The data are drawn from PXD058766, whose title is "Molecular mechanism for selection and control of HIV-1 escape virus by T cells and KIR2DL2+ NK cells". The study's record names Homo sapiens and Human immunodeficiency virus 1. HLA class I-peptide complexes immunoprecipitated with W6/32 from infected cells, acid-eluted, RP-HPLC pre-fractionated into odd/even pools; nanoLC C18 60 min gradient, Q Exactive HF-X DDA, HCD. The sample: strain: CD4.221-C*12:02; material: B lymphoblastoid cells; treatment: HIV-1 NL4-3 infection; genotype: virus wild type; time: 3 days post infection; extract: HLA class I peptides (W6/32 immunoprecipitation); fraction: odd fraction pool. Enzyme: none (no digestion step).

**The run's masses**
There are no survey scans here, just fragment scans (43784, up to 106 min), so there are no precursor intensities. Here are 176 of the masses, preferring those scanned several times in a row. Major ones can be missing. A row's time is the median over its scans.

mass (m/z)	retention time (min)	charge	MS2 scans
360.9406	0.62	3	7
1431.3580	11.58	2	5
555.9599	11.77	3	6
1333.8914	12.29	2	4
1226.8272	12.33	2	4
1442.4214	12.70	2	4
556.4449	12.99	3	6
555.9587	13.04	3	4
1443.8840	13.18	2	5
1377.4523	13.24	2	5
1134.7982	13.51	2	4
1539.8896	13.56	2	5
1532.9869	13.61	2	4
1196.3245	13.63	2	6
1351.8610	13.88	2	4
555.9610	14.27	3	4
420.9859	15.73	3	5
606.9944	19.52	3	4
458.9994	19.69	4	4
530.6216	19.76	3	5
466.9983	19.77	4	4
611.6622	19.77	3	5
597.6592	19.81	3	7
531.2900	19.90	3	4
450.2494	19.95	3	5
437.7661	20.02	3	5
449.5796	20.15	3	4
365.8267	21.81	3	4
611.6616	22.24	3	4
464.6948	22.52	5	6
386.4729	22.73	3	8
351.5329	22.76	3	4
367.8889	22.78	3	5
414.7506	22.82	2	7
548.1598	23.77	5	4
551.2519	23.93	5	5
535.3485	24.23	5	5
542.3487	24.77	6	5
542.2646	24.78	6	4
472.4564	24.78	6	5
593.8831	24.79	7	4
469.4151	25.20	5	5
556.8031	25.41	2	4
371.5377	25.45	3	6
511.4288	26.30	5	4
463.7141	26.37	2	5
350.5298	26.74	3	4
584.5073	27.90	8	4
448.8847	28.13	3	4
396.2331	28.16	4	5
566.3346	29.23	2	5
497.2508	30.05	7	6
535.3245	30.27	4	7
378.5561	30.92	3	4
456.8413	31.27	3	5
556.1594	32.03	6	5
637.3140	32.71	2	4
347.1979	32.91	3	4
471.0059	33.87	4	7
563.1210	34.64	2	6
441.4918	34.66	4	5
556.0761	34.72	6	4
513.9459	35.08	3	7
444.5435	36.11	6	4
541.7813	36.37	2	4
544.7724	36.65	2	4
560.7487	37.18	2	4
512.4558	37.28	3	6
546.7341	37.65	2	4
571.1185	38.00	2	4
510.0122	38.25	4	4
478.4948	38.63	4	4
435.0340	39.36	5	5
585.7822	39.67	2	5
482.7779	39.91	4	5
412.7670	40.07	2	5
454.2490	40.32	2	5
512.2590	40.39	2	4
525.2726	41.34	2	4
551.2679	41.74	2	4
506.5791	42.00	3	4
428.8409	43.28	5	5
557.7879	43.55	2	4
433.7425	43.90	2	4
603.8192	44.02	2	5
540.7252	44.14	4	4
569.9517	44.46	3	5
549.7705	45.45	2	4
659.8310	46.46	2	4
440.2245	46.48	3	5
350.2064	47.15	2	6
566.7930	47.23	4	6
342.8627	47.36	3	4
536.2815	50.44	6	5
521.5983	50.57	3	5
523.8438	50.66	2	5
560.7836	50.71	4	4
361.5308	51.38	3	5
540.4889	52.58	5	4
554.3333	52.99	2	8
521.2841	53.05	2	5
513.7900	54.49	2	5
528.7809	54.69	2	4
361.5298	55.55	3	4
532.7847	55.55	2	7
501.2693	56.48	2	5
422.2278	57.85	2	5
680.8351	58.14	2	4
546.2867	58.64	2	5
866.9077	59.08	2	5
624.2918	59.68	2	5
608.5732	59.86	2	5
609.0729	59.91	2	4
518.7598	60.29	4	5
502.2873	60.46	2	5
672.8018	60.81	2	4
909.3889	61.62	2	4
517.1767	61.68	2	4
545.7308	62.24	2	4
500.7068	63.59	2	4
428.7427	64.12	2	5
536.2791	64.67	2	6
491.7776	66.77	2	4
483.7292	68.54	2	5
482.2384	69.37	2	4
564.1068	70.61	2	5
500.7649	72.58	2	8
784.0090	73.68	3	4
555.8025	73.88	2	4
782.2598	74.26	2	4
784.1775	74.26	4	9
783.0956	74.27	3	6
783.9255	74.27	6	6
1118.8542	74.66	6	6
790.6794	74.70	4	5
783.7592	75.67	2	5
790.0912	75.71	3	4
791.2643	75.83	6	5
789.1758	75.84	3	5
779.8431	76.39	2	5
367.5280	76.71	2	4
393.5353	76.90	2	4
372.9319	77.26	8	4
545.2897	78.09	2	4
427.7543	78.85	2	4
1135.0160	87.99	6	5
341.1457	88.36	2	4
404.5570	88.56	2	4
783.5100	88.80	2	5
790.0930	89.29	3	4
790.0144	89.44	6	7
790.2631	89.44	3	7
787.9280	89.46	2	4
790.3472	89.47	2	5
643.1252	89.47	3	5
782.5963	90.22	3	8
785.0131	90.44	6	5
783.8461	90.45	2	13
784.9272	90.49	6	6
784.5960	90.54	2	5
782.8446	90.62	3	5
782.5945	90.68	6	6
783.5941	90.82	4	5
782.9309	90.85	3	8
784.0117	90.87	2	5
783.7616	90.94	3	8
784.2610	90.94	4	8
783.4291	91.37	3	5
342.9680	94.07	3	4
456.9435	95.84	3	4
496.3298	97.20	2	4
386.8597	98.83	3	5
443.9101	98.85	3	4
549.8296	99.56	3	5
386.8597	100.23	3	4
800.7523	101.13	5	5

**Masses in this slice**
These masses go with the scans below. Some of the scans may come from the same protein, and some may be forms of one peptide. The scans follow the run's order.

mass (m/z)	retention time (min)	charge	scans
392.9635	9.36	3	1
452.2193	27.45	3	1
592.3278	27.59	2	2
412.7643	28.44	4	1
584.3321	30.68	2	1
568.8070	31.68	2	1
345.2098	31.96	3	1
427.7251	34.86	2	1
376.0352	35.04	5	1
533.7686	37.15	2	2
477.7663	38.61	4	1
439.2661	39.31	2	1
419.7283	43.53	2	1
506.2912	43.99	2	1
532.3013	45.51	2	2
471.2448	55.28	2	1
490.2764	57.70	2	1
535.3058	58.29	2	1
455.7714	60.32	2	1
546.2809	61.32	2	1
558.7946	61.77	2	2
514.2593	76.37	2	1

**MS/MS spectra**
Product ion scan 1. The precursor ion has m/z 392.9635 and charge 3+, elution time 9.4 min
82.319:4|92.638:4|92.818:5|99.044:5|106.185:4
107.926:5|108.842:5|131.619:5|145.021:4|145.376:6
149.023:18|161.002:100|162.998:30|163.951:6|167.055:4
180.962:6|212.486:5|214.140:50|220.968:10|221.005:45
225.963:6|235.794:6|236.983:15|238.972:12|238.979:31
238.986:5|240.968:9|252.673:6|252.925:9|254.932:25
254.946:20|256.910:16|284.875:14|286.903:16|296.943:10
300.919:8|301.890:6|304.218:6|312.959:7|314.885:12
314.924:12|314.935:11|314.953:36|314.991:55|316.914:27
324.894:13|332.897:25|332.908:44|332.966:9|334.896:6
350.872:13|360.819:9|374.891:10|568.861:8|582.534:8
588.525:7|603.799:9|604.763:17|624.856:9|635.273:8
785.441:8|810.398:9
Assignments: none made
Candidate sequences: no peptide assigned

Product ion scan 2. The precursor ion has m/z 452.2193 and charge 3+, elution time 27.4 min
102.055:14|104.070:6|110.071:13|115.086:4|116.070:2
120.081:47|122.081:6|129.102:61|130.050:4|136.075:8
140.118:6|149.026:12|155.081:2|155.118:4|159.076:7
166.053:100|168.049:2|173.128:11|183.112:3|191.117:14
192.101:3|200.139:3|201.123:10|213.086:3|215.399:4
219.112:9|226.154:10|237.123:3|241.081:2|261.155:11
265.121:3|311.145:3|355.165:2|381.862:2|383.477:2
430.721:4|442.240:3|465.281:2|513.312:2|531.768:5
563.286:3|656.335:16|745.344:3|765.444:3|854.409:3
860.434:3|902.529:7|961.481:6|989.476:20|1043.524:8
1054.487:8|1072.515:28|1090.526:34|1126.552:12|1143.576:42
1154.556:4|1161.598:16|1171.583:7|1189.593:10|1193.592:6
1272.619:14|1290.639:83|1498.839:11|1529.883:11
Assignments: {"166.05": "y1 +M(ox)", "265.12": "y2 +V", "219.11": "b2 +FA", "860.43": "b7", "430.72": "b7++", "989.48": "b8 +E", "1090.53": "b9 +T", "1189.59": "b10 +V", "201.12": "y2-CH4SO", "1143.58": "y10-CH4SO", "1072.52": "b9-H2O", "1171.58": "b10-H2O", "191.12": "a2", "961.48": "a8", "1161.60": "a10", "102.06": "immonium E", "120.08": "immonium F"}
Candidate sequences:
1. FAKRNNEETVM(ox), probability 0.99
From: Nuclear speckle splicing regulatory protein 1 (NSRP1, Q9H0G5)

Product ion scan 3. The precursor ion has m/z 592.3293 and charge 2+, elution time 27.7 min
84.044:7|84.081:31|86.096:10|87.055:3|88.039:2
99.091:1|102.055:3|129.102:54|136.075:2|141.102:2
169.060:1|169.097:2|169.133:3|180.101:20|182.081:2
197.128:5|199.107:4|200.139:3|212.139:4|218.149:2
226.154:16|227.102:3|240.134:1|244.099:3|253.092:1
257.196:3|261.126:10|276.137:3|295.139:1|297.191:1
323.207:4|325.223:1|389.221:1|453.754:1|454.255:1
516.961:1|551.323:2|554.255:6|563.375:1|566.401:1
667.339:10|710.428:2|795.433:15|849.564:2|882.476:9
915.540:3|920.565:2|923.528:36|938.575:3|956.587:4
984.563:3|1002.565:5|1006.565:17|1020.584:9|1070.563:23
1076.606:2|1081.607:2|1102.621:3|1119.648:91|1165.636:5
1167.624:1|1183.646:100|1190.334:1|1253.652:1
Assignments: {"182.08": "y1 +Y", "554.26": "y4 +RES", "667.34": "y5 +I", "795.43": "y6 +K", "923.53": "y7 +K", "1070.56": "y8 +M(ox)", "261.13": "b2 +IM(ox)", "389.22": "b3 +K", "915.54": "b7", "1002.57": "b8 +S", "453.75": "y7-NH3++", "1006.57": "y8-CH4SO", "197.13": "b2-CH4SO", "325.22": "b3-CH4SO", "566.40": "b5-CH4SO", "938.58": "b8-CH4SO", "984.56": "b8-H2O", "1183.65": "parent", "84.04": "immonium E-H2O", "84.08": "immonium K-NH3", "86.10": "immonium L/I", "102.06": "immonium E", "136.08": "immonium Y"}
Candidate sequences:
1. IM(ox)KKIRESY, probability 0.99
From: Insulin-like growth factor 2 mRNA-binding protein 3 (IGF2BP3, O00425)

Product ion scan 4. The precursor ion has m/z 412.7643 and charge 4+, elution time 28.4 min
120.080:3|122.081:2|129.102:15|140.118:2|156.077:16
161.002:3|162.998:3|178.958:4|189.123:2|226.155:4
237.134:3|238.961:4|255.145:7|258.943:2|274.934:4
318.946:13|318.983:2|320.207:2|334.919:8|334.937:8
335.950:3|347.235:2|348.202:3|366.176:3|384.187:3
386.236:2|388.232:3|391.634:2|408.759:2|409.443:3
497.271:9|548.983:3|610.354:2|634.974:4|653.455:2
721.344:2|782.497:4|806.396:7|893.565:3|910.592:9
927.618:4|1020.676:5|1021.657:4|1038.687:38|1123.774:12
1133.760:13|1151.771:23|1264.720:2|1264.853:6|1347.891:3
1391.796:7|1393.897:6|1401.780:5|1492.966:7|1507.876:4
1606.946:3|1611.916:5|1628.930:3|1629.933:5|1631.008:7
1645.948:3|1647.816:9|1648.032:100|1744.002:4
Assignments: {"156.08": "y1 +H", "255.15": "y2 +V", "384.19": "y3 +E", "497.27": "y4 +L", "610.35": "y5 +I", "653.46": "b5", "782.50": "b6 +E", "910.59": "b7 +K", "1038.69": "b8 +K", "1151.77": "b9 +I", "1264.85": "b10 +L", "1393.90": "b11 +E", "1492.97": "b12 +V", "237.13": "y2-H2O", "366.18": "y3-H2O", "893.57": "b7-NH3", "1020.68": "b8-H2O", "1021.66": "b8-NH3", "1133.76": "b9-H2O", "1123.77": "a9", "1648.03": "parent", "386.24": "internal-EKK"}
Candidate sequences:
1. RKIVREKKILEVH, probability 0.99
From: DnaJ homolog subfamily A member 1 (DNAJA1, P31689)

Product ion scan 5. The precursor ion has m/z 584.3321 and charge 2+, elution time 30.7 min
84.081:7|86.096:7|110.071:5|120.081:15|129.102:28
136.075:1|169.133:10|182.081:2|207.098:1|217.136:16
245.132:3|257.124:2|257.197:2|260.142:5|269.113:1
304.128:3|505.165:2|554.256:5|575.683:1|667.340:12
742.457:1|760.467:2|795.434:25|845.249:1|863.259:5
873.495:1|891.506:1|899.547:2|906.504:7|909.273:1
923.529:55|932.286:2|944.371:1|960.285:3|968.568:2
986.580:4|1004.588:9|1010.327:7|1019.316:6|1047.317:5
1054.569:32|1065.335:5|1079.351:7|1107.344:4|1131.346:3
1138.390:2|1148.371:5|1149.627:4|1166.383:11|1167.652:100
Against scan 3, the neutral mass is about 15.99 Da lighter. Recurring here: scan 3's y1, y4, y5, y6 and y7. Shifted by that mass: that scan's b2 to 245.13, b7 to 899.55, b8 to 986.58, y8 to 1054.57.
Assignments: {"182.08": "y1 +Y", "269.11": "y2 +S", "554.26": "y4 +RE", "667.34": "y5 +I", "795.43": "y6 +K", "923.53": "y7 +K", "1054.57": "y8 +M", "245.13": "b2 +IM", "899.55": "b7", "986.58": "b8 +S", "906.50": "y7-NH3", "968.57": "b8-H2O", "217.14": "a2", "1167.65": "parent", "84.08": "immonium K-NH3", "86.10": "immonium L/I", "136.08": "immonium Y"}
Candidate sequences:
1. IMKKIRESY, probability 0.99
From: Insulin-like growth factor 2 mRNA-binding protein 3 (IGF2BP3, O00425)

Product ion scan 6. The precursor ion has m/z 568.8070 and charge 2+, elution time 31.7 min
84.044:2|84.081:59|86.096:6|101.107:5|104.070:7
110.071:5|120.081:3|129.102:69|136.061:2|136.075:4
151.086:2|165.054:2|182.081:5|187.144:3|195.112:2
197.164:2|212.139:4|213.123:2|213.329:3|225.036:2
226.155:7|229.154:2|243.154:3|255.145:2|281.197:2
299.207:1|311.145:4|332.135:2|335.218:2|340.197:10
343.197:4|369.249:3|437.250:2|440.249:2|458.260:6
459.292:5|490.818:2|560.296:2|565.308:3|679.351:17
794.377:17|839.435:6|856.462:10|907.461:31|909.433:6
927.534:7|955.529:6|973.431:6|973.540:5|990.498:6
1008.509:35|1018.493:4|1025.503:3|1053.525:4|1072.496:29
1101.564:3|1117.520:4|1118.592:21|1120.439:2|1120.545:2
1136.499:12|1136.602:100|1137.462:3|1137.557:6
Assignments: {"182.08": "y1 +Y", "437.25": "y3 +RV", "565.31": "y4 +Q", "679.35": "y5 +N", "794.38": "y6 +D", "907.46": "y7 +I", "1008.51": "y8 +T", "458.26": "b4", "856.46": "b7 +NQR", "955.53": "b8 +V", "990.50": "y8-H2O", "212.14": "b2-H2O", "213.12": "b2-NH3", "440.25": "b4-H2O", "839.44": "b7-NH3", "101.11": "a1", "927.53": "a8", "560.30": "parent-NH3++", "1136.60": "parent", "84.04": "immonium Q-NH3", "84.08": "immonium K-NH3", "86.10": "immonium L/I", "136.08": "immonium Y"}
Candidate sequences:
1. KTIDNQRVY, probability 0.99
From: Ribosome production factor 1 (RPF1, Q9H9Y2)

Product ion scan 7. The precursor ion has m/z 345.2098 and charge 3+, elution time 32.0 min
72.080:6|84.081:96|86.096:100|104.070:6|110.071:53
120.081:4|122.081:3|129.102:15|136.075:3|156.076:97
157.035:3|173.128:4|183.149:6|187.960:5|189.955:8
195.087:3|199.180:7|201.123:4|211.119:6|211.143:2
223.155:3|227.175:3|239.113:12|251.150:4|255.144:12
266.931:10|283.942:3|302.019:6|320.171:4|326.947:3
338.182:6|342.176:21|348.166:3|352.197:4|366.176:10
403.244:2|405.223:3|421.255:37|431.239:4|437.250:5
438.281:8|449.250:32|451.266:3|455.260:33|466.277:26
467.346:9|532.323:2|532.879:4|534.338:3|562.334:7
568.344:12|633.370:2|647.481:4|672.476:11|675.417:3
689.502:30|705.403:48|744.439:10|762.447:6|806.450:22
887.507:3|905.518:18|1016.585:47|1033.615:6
Assignments: {"156.08": "y1 +H", "255.14": "y2 +V", "342.18": "y3 +S", "455.26": "y4 +L", "568.34": "y5 +I", "705.40": "y6 +H", "806.45": "y7 +T", "905.52": "y8 +V", "466.28": "b4", "437.25": "y4-H2O", "887.51": "y8-H2O", "211.14": "b2-NH3", "449.25": "b4-NH3", "562.33": "b5-NH3", "675.42": "b6-NH3", "762.45": "b7-NH3", "438.28": "a4", "1033.62": "parent", "173.13": "internal-VT-CO", "199.18": "internal-IL-CO", "201.12": "internal-VT", "211.12": "internal-TH-CO", "223.16": "internal-HI-CO", "227.18": "internal-IL", "239.11": "internal-TH", "251.15": "internal-HI", "320.17": "internal-VTH-H2O", "338.18": "internal-VTH", "352.20": "internal-THI", "451.27": "internal-VTHI", "72.08": "immonium V", "84.08": "immonium K-NH3", "86.10": "immonium L/I", "110.07": "immonium H"}
Candidate sequences:
1. KVTHILSVH, probability 0.99
From: Dual specificity protein phosphatase 22 (DUSP22, Q9NRW4)

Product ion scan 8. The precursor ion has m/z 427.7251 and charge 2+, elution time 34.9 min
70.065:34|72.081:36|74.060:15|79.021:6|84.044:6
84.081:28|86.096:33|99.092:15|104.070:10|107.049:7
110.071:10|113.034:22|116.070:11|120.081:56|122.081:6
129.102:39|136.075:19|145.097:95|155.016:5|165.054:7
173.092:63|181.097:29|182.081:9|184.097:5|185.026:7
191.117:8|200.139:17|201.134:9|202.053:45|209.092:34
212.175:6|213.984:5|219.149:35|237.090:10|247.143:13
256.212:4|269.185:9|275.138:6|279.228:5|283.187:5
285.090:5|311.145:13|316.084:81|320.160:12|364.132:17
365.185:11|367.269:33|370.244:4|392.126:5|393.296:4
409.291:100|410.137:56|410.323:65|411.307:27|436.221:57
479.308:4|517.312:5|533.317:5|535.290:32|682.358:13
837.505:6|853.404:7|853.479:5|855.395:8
Assignments: {"237.09": "y2 +AM(ox)", "365.19": "y3 +K", "436.22": "y4 +A", "535.29": "y5 +V", "682.36": "y6 +F", "173.09": "b2 +TA", "320.16": "b3 +F", "74.06": "a1", "145.10": "a2", "370.24": "internal-VAKA", "72.08": "immonium V", "84.08": "immonium K-NH3", "120.08": "immonium F"}
Candidate sequences:
1. TAFVAKAM(ox), probability 0.99
From: Lamina-associated polypeptide 2, isoform alpha (TMPO, P42166)

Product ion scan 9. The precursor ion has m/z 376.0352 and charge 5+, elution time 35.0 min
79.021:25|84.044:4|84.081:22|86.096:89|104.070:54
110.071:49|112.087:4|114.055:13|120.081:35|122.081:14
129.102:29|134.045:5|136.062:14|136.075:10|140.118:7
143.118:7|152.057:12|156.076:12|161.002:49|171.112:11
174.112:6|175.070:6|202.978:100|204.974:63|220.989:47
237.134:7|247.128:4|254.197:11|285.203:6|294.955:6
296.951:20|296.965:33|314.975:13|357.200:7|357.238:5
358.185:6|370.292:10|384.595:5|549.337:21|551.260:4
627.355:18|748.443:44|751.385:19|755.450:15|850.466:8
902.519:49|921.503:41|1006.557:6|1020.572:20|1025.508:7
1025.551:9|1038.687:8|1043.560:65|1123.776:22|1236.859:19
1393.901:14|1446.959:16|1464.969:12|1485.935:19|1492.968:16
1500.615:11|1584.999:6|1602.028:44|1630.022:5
Relative to scan 4, the neutral mass is about 228.11 Da heavier. The peaks in common include that scan's b8, b11 and b12.
Assignments: {"134.05": "y1 +D", "247.13": "y2 +I", "285.20": "b2 +RK", "1038.69": "b8", "384.60": "b9+++ +I", "1393.90": "b11 +LE", "1492.97": "b12 +V", "1630.02": "b13 +H", "370.29": "a3", "1464.97": "a12", "1602.03": "a13", "84.04": "immonium E-H2O", "84.08": "immonium K-NH3", "86.10": "immonium L/I", "110.07": "immonium H", "112.09": "immonium R-NH3"}
Candidate sequences:
1. RKIVREKKILEVHID, probability 0.99
From: DnaJ homolog subfamily A member 1 (DNAJA1, P31689)

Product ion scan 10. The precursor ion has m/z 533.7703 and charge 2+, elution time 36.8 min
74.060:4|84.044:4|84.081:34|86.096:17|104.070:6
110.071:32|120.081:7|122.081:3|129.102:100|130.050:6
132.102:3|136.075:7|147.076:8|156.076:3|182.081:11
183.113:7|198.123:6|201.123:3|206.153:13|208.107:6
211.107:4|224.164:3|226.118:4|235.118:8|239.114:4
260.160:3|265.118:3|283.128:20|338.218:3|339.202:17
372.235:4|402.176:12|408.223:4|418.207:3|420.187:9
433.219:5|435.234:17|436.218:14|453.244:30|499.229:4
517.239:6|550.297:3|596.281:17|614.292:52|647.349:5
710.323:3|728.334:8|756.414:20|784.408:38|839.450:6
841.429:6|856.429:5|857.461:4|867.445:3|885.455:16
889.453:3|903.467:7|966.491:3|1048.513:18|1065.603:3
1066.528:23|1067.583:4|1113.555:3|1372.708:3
Assignments: {"182.08": "y1 +Y", "283.13": "y2 +T", "420.19": "y3 +H", "517.24": "y4 +P", "614.29": "y5 +P", "728.33": "y6 +N", "856.43": "y7 +K", "211.11": "b2 +(pyro)-QV", "339.20": "b3 +K", "453.24": "b4 +N", "550.30": "b5 +P", "647.35": "b6 +P", "784.41": "b7 +H", "885.46": "b8 +T", "265.12": "y2-H2O", "402.18": "y3-H2O", "499.23": "y4-H2O", "596.28": "y5-H2O", "710.32": "y6-H2O", "435.23": "b4-H2O", "436.22": "b4-NH3", "867.45": "b8-H2O", "84.04": "a1", "183.11": "a2", "756.41": "a7", "857.46": "a8", "1066.53": "parent", "235.12": "internal-PH", "239.11": "internal-HT", "433.22": "internal-PPHT", "74.06": "immonium T", "84.08": "immonium K-NH3", "110.07": "immonium H", "136.08": "immonium Y"}
Candidate sequences:
1. (pyro)-QVKNPPHTY, probability 0.99
From: Formin-like protein 3 (FMNL3, Q8IVF7) (or a close relative)

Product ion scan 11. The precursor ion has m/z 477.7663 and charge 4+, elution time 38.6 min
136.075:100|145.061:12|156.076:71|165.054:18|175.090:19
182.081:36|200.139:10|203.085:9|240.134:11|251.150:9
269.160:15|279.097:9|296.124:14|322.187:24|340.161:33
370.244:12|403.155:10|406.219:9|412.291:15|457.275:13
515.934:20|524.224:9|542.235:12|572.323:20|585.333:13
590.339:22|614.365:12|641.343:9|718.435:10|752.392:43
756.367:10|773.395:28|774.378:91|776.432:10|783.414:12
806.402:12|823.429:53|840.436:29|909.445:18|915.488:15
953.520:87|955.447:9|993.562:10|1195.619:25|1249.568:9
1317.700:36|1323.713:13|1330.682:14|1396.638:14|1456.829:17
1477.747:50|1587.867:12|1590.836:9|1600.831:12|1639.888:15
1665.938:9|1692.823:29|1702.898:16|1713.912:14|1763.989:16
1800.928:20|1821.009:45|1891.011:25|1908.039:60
Assignments: {"156.08": "y1 +H", "269.16": "y2 +L", "406.22": "y3 +H", "136.08": "y3+++", "590.34": "y5 +IA", "718.44": "y6 +K", "993.56": "y8 +FQ", "1195.62": "y10 +SD", "1323.71": "y11 +K", "1763.99": "y15", "1821.01": "y16 +G", "145.06": "b2 +SG", "457.28": "b5 +AKI", "585.33": "b6 +Q", "915.49": "b9 +KSD", "1639.89": "b15", "251.15": "y2-H2O", "1908.04": "parent", "322.19": "internal-IAH", "370.24": "internal-KIQ"}
Candidate sequences:
1. SGAKIQKSDFQKIAHLH, probability 0.99
From: Toll-like receptor 10 (TLR10, Q9BXR5)

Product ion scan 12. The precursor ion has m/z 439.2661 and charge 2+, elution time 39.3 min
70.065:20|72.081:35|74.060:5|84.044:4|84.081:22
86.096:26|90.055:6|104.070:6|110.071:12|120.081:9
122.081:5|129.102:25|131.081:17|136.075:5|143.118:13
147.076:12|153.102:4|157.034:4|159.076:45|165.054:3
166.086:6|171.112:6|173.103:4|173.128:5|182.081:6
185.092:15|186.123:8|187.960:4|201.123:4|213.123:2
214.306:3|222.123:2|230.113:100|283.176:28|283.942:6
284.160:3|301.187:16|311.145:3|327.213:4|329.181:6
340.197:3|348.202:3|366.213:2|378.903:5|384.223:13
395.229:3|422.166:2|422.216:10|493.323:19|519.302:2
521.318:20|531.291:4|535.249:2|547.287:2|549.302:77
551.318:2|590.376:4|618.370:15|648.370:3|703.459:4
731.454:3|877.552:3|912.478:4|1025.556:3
Assignments: {"90.06": "y1 +A", "147.08": "y2 +G", "551.32": "y6", "171.11": "b2 +VA", "327.21": "b3 +R", "521.32": "b5 +PP", "618.37": "b6 +P", "731.45": "b7 +I", "153.10": "b2-H2O", "143.12": "a2", "493.32": "a5", "590.38": "a6", "703.46": "a7", "70.07": "immonium P", "72.08": "immonium V", "86.10": "immonium L/I"}
Candidate sequences:
1. VARPPPIGA, probability 0.90
From: Induced myeloid leukemia cell differentiation protein Mcl-1 (MCL1, Q07820)

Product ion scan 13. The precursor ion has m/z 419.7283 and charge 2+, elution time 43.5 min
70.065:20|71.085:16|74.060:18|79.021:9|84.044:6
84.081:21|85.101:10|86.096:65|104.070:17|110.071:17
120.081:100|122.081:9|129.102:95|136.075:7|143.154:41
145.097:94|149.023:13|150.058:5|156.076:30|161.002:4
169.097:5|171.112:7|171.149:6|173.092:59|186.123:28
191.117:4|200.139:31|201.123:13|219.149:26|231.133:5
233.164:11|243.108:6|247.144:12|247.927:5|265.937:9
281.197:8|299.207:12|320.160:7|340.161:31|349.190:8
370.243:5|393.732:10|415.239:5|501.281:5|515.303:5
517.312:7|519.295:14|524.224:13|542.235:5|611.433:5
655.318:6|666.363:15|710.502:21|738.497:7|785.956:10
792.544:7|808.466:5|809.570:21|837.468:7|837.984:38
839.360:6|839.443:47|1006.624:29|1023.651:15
Against scan 8, the neutral mass is about 15.99 Da lighter. The peaks in common include that scan's b2 and b3. Shifted by that mass: scan 8's y3 to 349.19, y5 to 519.30, y6 to 666.36.
Assignments: {"150.06": "y1 +M", "349.19": "y3 +KA", "519.30": "y5 +VA", "666.36": "y6 +F", "173.09": "b2 +TA", "320.16": "b3 +F", "74.06": "a1", "145.10": "a2", "299.21": "internal-VAK", "370.24": "internal-VAKA", "84.08": "immonium K-NH3", "120.08": "immonium F"}
Candidate sequences:
1. TAFVAKAM, probability 0.80
From: Lamina-associated polypeptide 2, isoform alpha (TMPO, P42166), if the peptide is right

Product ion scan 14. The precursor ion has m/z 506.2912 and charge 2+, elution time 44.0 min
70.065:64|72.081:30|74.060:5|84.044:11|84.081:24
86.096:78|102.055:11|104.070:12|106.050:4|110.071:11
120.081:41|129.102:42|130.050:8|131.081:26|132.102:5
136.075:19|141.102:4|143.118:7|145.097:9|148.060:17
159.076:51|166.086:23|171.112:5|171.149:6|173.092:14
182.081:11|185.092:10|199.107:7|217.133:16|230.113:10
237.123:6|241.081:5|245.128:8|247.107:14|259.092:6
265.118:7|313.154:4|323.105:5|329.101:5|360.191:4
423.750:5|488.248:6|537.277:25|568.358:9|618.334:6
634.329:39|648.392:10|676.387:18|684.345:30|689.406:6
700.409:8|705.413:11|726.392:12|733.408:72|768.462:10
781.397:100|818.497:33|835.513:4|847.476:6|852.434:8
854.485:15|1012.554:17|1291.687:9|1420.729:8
Assignments: {"166.09": "y1 +F", "173.09": "b2 +TA", "676.39": "b6", "733.41": "b7 +G", "423.75": "b8++ +I", "74.06": "a1", "145.10": "a2", "648.39": "a6", "705.41": "a7", "70.07": "immonium P", "86.10": "immonium L/I", "110.07": "immonium H", "120.08": "immonium F"}
Candidate sequences:
1. TAIRPHGIF, probability 0.99
From: Sterol-4-alpha-carboxylate 3-dehydrogenase, decarboxylating (NSDHL, Q15738)

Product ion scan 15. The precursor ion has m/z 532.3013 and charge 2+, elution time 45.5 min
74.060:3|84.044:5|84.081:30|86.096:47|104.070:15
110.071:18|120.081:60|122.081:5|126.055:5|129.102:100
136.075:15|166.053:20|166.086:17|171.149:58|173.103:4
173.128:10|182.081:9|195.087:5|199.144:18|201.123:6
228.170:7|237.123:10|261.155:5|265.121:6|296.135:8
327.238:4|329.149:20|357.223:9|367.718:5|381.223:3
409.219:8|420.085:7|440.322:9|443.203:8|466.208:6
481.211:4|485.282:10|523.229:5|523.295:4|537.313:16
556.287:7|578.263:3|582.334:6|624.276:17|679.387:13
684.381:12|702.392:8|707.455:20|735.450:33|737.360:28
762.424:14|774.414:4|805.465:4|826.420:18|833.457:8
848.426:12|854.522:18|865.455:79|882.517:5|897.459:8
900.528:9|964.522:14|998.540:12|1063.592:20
Assignments: {"182.08": "y1 +Y", "329.15": "y2 +F", "466.21": "y3 +H", "523.23": "y4 +G", "624.28": "y5 +T", "737.36": "y6 +I", "865.46": "y7 +K", "964.52": "y8 +V", "199.14": "b2 +VV", "327.24": "b3 +K", "440.32": "b4 +I", "735.45": "b7 +TGH", "882.52": "b8 +F", "848.43": "y7-NH3", "171.15": "a2", "707.46": "a7", "854.52": "a8", "523.30": "parent-H2O++", "1063.59": "parent", "195.09": "internal-GH", "228.17": "internal-VK", "296.14": "internal-TGH", "409.22": "internal-ITGH", "443.20": "internal-TGHF", "74.06": "immonium T", "84.08": "immonium K-NH3", "86.10": "immonium L/I", "110.07": "immonium H", "120.08": "immonium F", "136.08": "immonium Y"}
Candidate sequences:
1. VVKITGHFY, probability 0.99
From: Insulin-like growth factor 2 mRNA-binding protein 3 (IGF2BP3, O00425)

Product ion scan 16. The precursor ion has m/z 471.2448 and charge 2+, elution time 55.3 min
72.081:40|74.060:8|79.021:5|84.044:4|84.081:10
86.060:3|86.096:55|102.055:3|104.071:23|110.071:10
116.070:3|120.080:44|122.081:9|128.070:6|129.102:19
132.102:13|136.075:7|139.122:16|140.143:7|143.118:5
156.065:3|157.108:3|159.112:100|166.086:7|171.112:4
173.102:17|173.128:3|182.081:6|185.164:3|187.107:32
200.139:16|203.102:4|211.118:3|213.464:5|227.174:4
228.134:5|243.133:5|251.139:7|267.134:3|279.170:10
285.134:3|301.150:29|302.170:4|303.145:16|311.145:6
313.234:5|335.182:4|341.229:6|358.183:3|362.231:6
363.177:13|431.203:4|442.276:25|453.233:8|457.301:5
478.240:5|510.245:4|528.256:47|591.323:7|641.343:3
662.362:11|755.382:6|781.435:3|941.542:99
Assignments: {"166.09": "y1 +F", "303.15": "y2 +H", "431.20": "y4 +GA", "528.26": "y5 +P", "641.34": "y6 +L", "755.38": "y7 +N", "187.11": "b2 +SV", "301.15": "b3 +N", "285.13": "y2-H2O", "159.11": "a2", "200.14": "internal-NL-CO", "228.13": "internal-NL", "363.18": "internal-PGAH", "72.08": "immonium V", "86.10": "immonium L/I", "110.07": "immonium H", "120.08": "immonium F"}
Candidate sequences:
1. SVNLPGAHF, probability 0.98
From: Eomesodermin homolog (EOMES, O95936)

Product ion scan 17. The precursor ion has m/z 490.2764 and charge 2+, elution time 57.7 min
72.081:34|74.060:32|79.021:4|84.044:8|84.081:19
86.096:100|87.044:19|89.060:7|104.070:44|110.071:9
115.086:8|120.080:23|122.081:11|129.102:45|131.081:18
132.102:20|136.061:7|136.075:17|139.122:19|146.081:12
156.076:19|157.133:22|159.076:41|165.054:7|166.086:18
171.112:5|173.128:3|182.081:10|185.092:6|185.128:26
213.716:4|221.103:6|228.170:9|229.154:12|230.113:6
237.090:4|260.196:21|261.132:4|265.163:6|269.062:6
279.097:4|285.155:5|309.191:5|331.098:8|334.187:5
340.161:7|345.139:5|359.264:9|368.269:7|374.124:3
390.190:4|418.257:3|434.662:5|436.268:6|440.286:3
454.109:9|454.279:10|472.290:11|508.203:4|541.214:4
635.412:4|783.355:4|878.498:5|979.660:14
Assignments: {"132.10": "y1 +I", "260.20": "y2 +K", "359.26": "y3 +V", "635.41": "y5 +YI", "878.50": "y8 +GAD", "159.08": "b2 +TG", "230.11": "b3 +A", "345.14": "b4 +D", "508.20": "b5 +Y", "74.06": "a1", "131.08": "a2", "72.08": "immonium V", "84.08": "immonium K-NH3", "86.10": "immonium L/I", "136.08": "immonium Y"}
Candidate sequences:
1. TGADYIVKI, probability 0.99
From: WD repeat-containing protein 19 (WDR19, Q8NEZ3)

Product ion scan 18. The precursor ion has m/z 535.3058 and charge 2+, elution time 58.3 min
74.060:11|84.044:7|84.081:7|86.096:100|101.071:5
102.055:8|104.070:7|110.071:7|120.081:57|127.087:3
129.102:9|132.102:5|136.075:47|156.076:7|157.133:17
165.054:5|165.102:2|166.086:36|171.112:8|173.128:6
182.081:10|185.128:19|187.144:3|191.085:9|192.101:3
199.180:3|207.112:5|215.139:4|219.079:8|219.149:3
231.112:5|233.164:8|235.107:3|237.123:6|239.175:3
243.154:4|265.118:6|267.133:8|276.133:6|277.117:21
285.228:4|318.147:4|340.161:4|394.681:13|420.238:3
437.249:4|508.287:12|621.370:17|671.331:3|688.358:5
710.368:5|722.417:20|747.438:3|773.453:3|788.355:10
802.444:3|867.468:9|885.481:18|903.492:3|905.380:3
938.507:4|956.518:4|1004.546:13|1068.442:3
Assignments: {"182.08": "y1 +Y", "437.25": "y3 +RV", "508.29": "y4 +A", "621.37": "y5 +L", "722.42": "y6 +T", "885.48": "y7 +Y", "956.52": "y8 +A", "185.13": "b2 +LA", "867.47": "y7-H2O", "938.51": "y8-H2O", "157.13": "a2", "187.14": "internal-TL-CO", "207.11": "internal-AY-CO", "215.14": "internal-TL", "235.11": "internal-AY", "237.12": "internal-YT-CO", "265.12": "internal-YT", "74.06": "immonium T", "86.10": "immonium L/I", "136.08": "immonium Y"}
Candidate sequences:
1. LAYTLARVY, probability 0.99
From: Diphosphomevalonate decarboxylase (MVD, P53602)

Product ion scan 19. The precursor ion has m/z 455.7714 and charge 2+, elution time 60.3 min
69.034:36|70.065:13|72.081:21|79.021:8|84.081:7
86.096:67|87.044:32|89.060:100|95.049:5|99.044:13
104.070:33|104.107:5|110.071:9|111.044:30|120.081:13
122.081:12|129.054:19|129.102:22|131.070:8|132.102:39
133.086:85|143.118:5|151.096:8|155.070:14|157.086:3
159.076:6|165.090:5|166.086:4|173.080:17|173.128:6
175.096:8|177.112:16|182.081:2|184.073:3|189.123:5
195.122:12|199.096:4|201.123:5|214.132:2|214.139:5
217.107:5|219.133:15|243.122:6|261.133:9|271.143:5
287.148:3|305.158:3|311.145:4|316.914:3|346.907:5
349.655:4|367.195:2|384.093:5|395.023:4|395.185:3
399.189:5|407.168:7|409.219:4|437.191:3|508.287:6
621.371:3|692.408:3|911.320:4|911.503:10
Assignments: {"132.10": "y1 +L", "219.13": "y2 +S", "159.08": "b2 +SA", "409.22": "b4 +IH", "508.29": "b5 +V", "621.37": "b6 +L", "692.41": "b7 +A", "201.12": "y2-H2O", "72.08": "immonium V", "86.10": "immonium L/I", "110.07": "immonium H"}
Candidate sequences:
1. SAIHVLASL, probability 0.90
From: SID1 transmembrane family member 1 (SIDT1, Q9NXL6)

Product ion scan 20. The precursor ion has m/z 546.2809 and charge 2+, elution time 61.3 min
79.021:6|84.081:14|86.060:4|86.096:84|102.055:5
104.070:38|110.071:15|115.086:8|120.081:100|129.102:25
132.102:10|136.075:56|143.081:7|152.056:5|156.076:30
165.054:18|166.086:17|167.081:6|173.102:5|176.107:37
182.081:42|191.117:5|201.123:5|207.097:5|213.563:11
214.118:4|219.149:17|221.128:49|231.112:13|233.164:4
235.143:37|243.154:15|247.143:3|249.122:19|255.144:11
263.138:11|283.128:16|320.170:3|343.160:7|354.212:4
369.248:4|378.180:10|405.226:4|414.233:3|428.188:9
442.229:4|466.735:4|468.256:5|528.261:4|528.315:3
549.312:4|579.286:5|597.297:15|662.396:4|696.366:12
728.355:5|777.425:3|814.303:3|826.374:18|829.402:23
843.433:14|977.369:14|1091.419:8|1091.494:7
Assignments: {"156.08": "y1 +H", "255.14": "y2 +V", "354.21": "y3 +V", "468.26": "y4 +N", "597.30": "y5 +E", "696.37": "y6 +V", "843.43": "y7 +F", "249.12": "b2 +FT", "579.29": "y5-H2O", "231.11": "b2-H2O", "378.18": "b3-H2O", "221.13": "a2", "343.16": "internal-VEN", "442.23": "internal-VENV", "102.06": "immonium E", "110.07": "immonium H", "120.08": "immonium F"}
Candidate sequences:
1. FTFVENVVH, probability 0.99
From: Sterol-4-alpha-carboxylate 3-dehydrogenase, decarboxylating (NSDHL, Q15738)

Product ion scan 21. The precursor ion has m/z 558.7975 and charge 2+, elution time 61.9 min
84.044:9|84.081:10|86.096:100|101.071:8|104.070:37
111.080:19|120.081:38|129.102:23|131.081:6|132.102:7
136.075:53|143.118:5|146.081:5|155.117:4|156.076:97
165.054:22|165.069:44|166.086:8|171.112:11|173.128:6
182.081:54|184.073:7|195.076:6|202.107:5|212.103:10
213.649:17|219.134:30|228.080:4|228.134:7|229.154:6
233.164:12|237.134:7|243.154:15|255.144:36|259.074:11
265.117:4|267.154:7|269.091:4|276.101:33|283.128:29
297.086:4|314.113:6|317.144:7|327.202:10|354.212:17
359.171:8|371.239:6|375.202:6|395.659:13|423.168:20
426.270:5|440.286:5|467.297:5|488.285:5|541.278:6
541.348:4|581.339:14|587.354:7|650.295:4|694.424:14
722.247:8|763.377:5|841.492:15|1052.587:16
Assignments: {"156.08": "y1 +H", "255.14": "y2 +V", "354.21": "y3 +V", "467.30": "y4 +I", "581.34": "y5 +N", "694.42": "y6 +I", "841.49": "y7 +F", "276.10": "b2 +M(ox)Q", "423.17": "b3 +F", "650.30": "b5 +IN", "763.38": "b6 +I", "237.13": "y2-H2O", "212.10": "b2-CH4SO", "259.07": "b2-NH3", "359.17": "b3-CH4SO", "327.20": "internal-NIV", "375.20": "internal-FIN", "426.27": "internal-NIVV", "440.29": "internal-INIV", "488.29": "internal-FINI", "84.04": "immonium Q-NH3", "86.10": "immonium L/I", "101.07": "immonium Q", "120.08": "immonium F"}
Candidate sequences:
1. M(ox)QFINIVVH, probability 0.99
From: Formin-like protein 3 (FMNL3, Q8IVF7) (or a close relative)

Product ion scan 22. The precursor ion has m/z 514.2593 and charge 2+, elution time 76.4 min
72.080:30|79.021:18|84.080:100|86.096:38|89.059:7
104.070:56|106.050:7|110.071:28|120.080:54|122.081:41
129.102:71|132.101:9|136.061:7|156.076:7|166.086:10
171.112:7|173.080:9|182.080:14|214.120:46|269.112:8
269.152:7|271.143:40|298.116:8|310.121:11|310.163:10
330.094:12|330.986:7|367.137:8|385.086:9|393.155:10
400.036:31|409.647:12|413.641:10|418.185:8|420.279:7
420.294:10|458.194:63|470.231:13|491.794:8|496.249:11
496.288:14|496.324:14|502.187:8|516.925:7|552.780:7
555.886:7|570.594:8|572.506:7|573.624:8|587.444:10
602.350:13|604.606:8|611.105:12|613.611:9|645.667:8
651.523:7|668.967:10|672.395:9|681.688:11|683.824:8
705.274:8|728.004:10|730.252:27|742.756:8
Assignments: none made
Candidate sequences: unidentified

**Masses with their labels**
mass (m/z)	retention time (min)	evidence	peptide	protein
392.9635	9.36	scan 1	unassigned	-
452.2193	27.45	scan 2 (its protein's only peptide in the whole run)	FAKRNNEETVM(ox)	NSRP1 (rests on one peptide)
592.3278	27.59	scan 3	IM(ox)KKIRESY	IGF2BP3
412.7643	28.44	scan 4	RKIVREKKILEVH	DNAJA1
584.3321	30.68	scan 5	IMKKIRESY	IGF2BP3
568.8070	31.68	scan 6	KTIDNQRVY	RPF1
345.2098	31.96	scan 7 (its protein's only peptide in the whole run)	KVTHILSVH	DUSP22 (rests on one peptide)
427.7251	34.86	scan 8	TAFVAKAM(ox)	TMPO
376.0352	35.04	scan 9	RKIVREKKILEVHID	DNAJA1
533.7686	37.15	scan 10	(pyro)-QVKNPPHTY	FMNL3 (or a close relative)
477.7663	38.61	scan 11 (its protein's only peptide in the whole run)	SGAKIQKSDFQKIAHLH	TLR10 (rests on one peptide)
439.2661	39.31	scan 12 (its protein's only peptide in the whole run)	VARPPPIGA	MCL1 (rests on one peptide)
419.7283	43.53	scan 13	TAFVAKAM (uncertain)	TMPO, if the peptide is right
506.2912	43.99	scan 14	TAIRPHGIF	NSDHL
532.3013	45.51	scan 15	VVKITGHFY	IGF2BP3
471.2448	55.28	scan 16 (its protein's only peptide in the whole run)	SVNLPGAHF	EOMES (rests on one peptide)
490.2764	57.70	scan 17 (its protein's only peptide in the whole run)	TGADYIVKI	WDR19 (rests on one peptide)
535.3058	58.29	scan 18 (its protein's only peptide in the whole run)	LAYTLARVY	MVD (rests on one peptide)
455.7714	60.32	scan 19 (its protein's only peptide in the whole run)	SAIHVLASL	SIDT1 (rests on one peptide)
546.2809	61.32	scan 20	FTFVENVVH	NSDHL
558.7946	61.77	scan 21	M(ox)QFINIVVH	FMNL3 (or a close relative)
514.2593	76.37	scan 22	unassigned	-

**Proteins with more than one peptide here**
- Scans 3, 5 and 15: 2 peptides of Insulin-like growth factor 2 mRNA-binding protein 3 (IGF2BP3, O00425). These scans cover residues 343-351 and 536-544 of its 579 residues.
- Scans 4 and 9: 2 peptides of DnaJ homolog subfamily A member 1 (DNAJA1, P31689). These scans cover residues 199-213 of its 397 residues.
- Scans 10 and 21: 2 peptides of Formin-like protein 3 (FMNL3, Q8IVF7). These scans cover residues 74-82 and 324-332 of its 1028 residues. Each could also come from a close relative.
- Scans 14 and 20: 2 peptides of Sterol-4-alpha-carboxylate 3-dehydrogenase, decarboxylating (NSDHL, Q15738). These scans cover residues 196-204 and 237-245 of its 373 residues.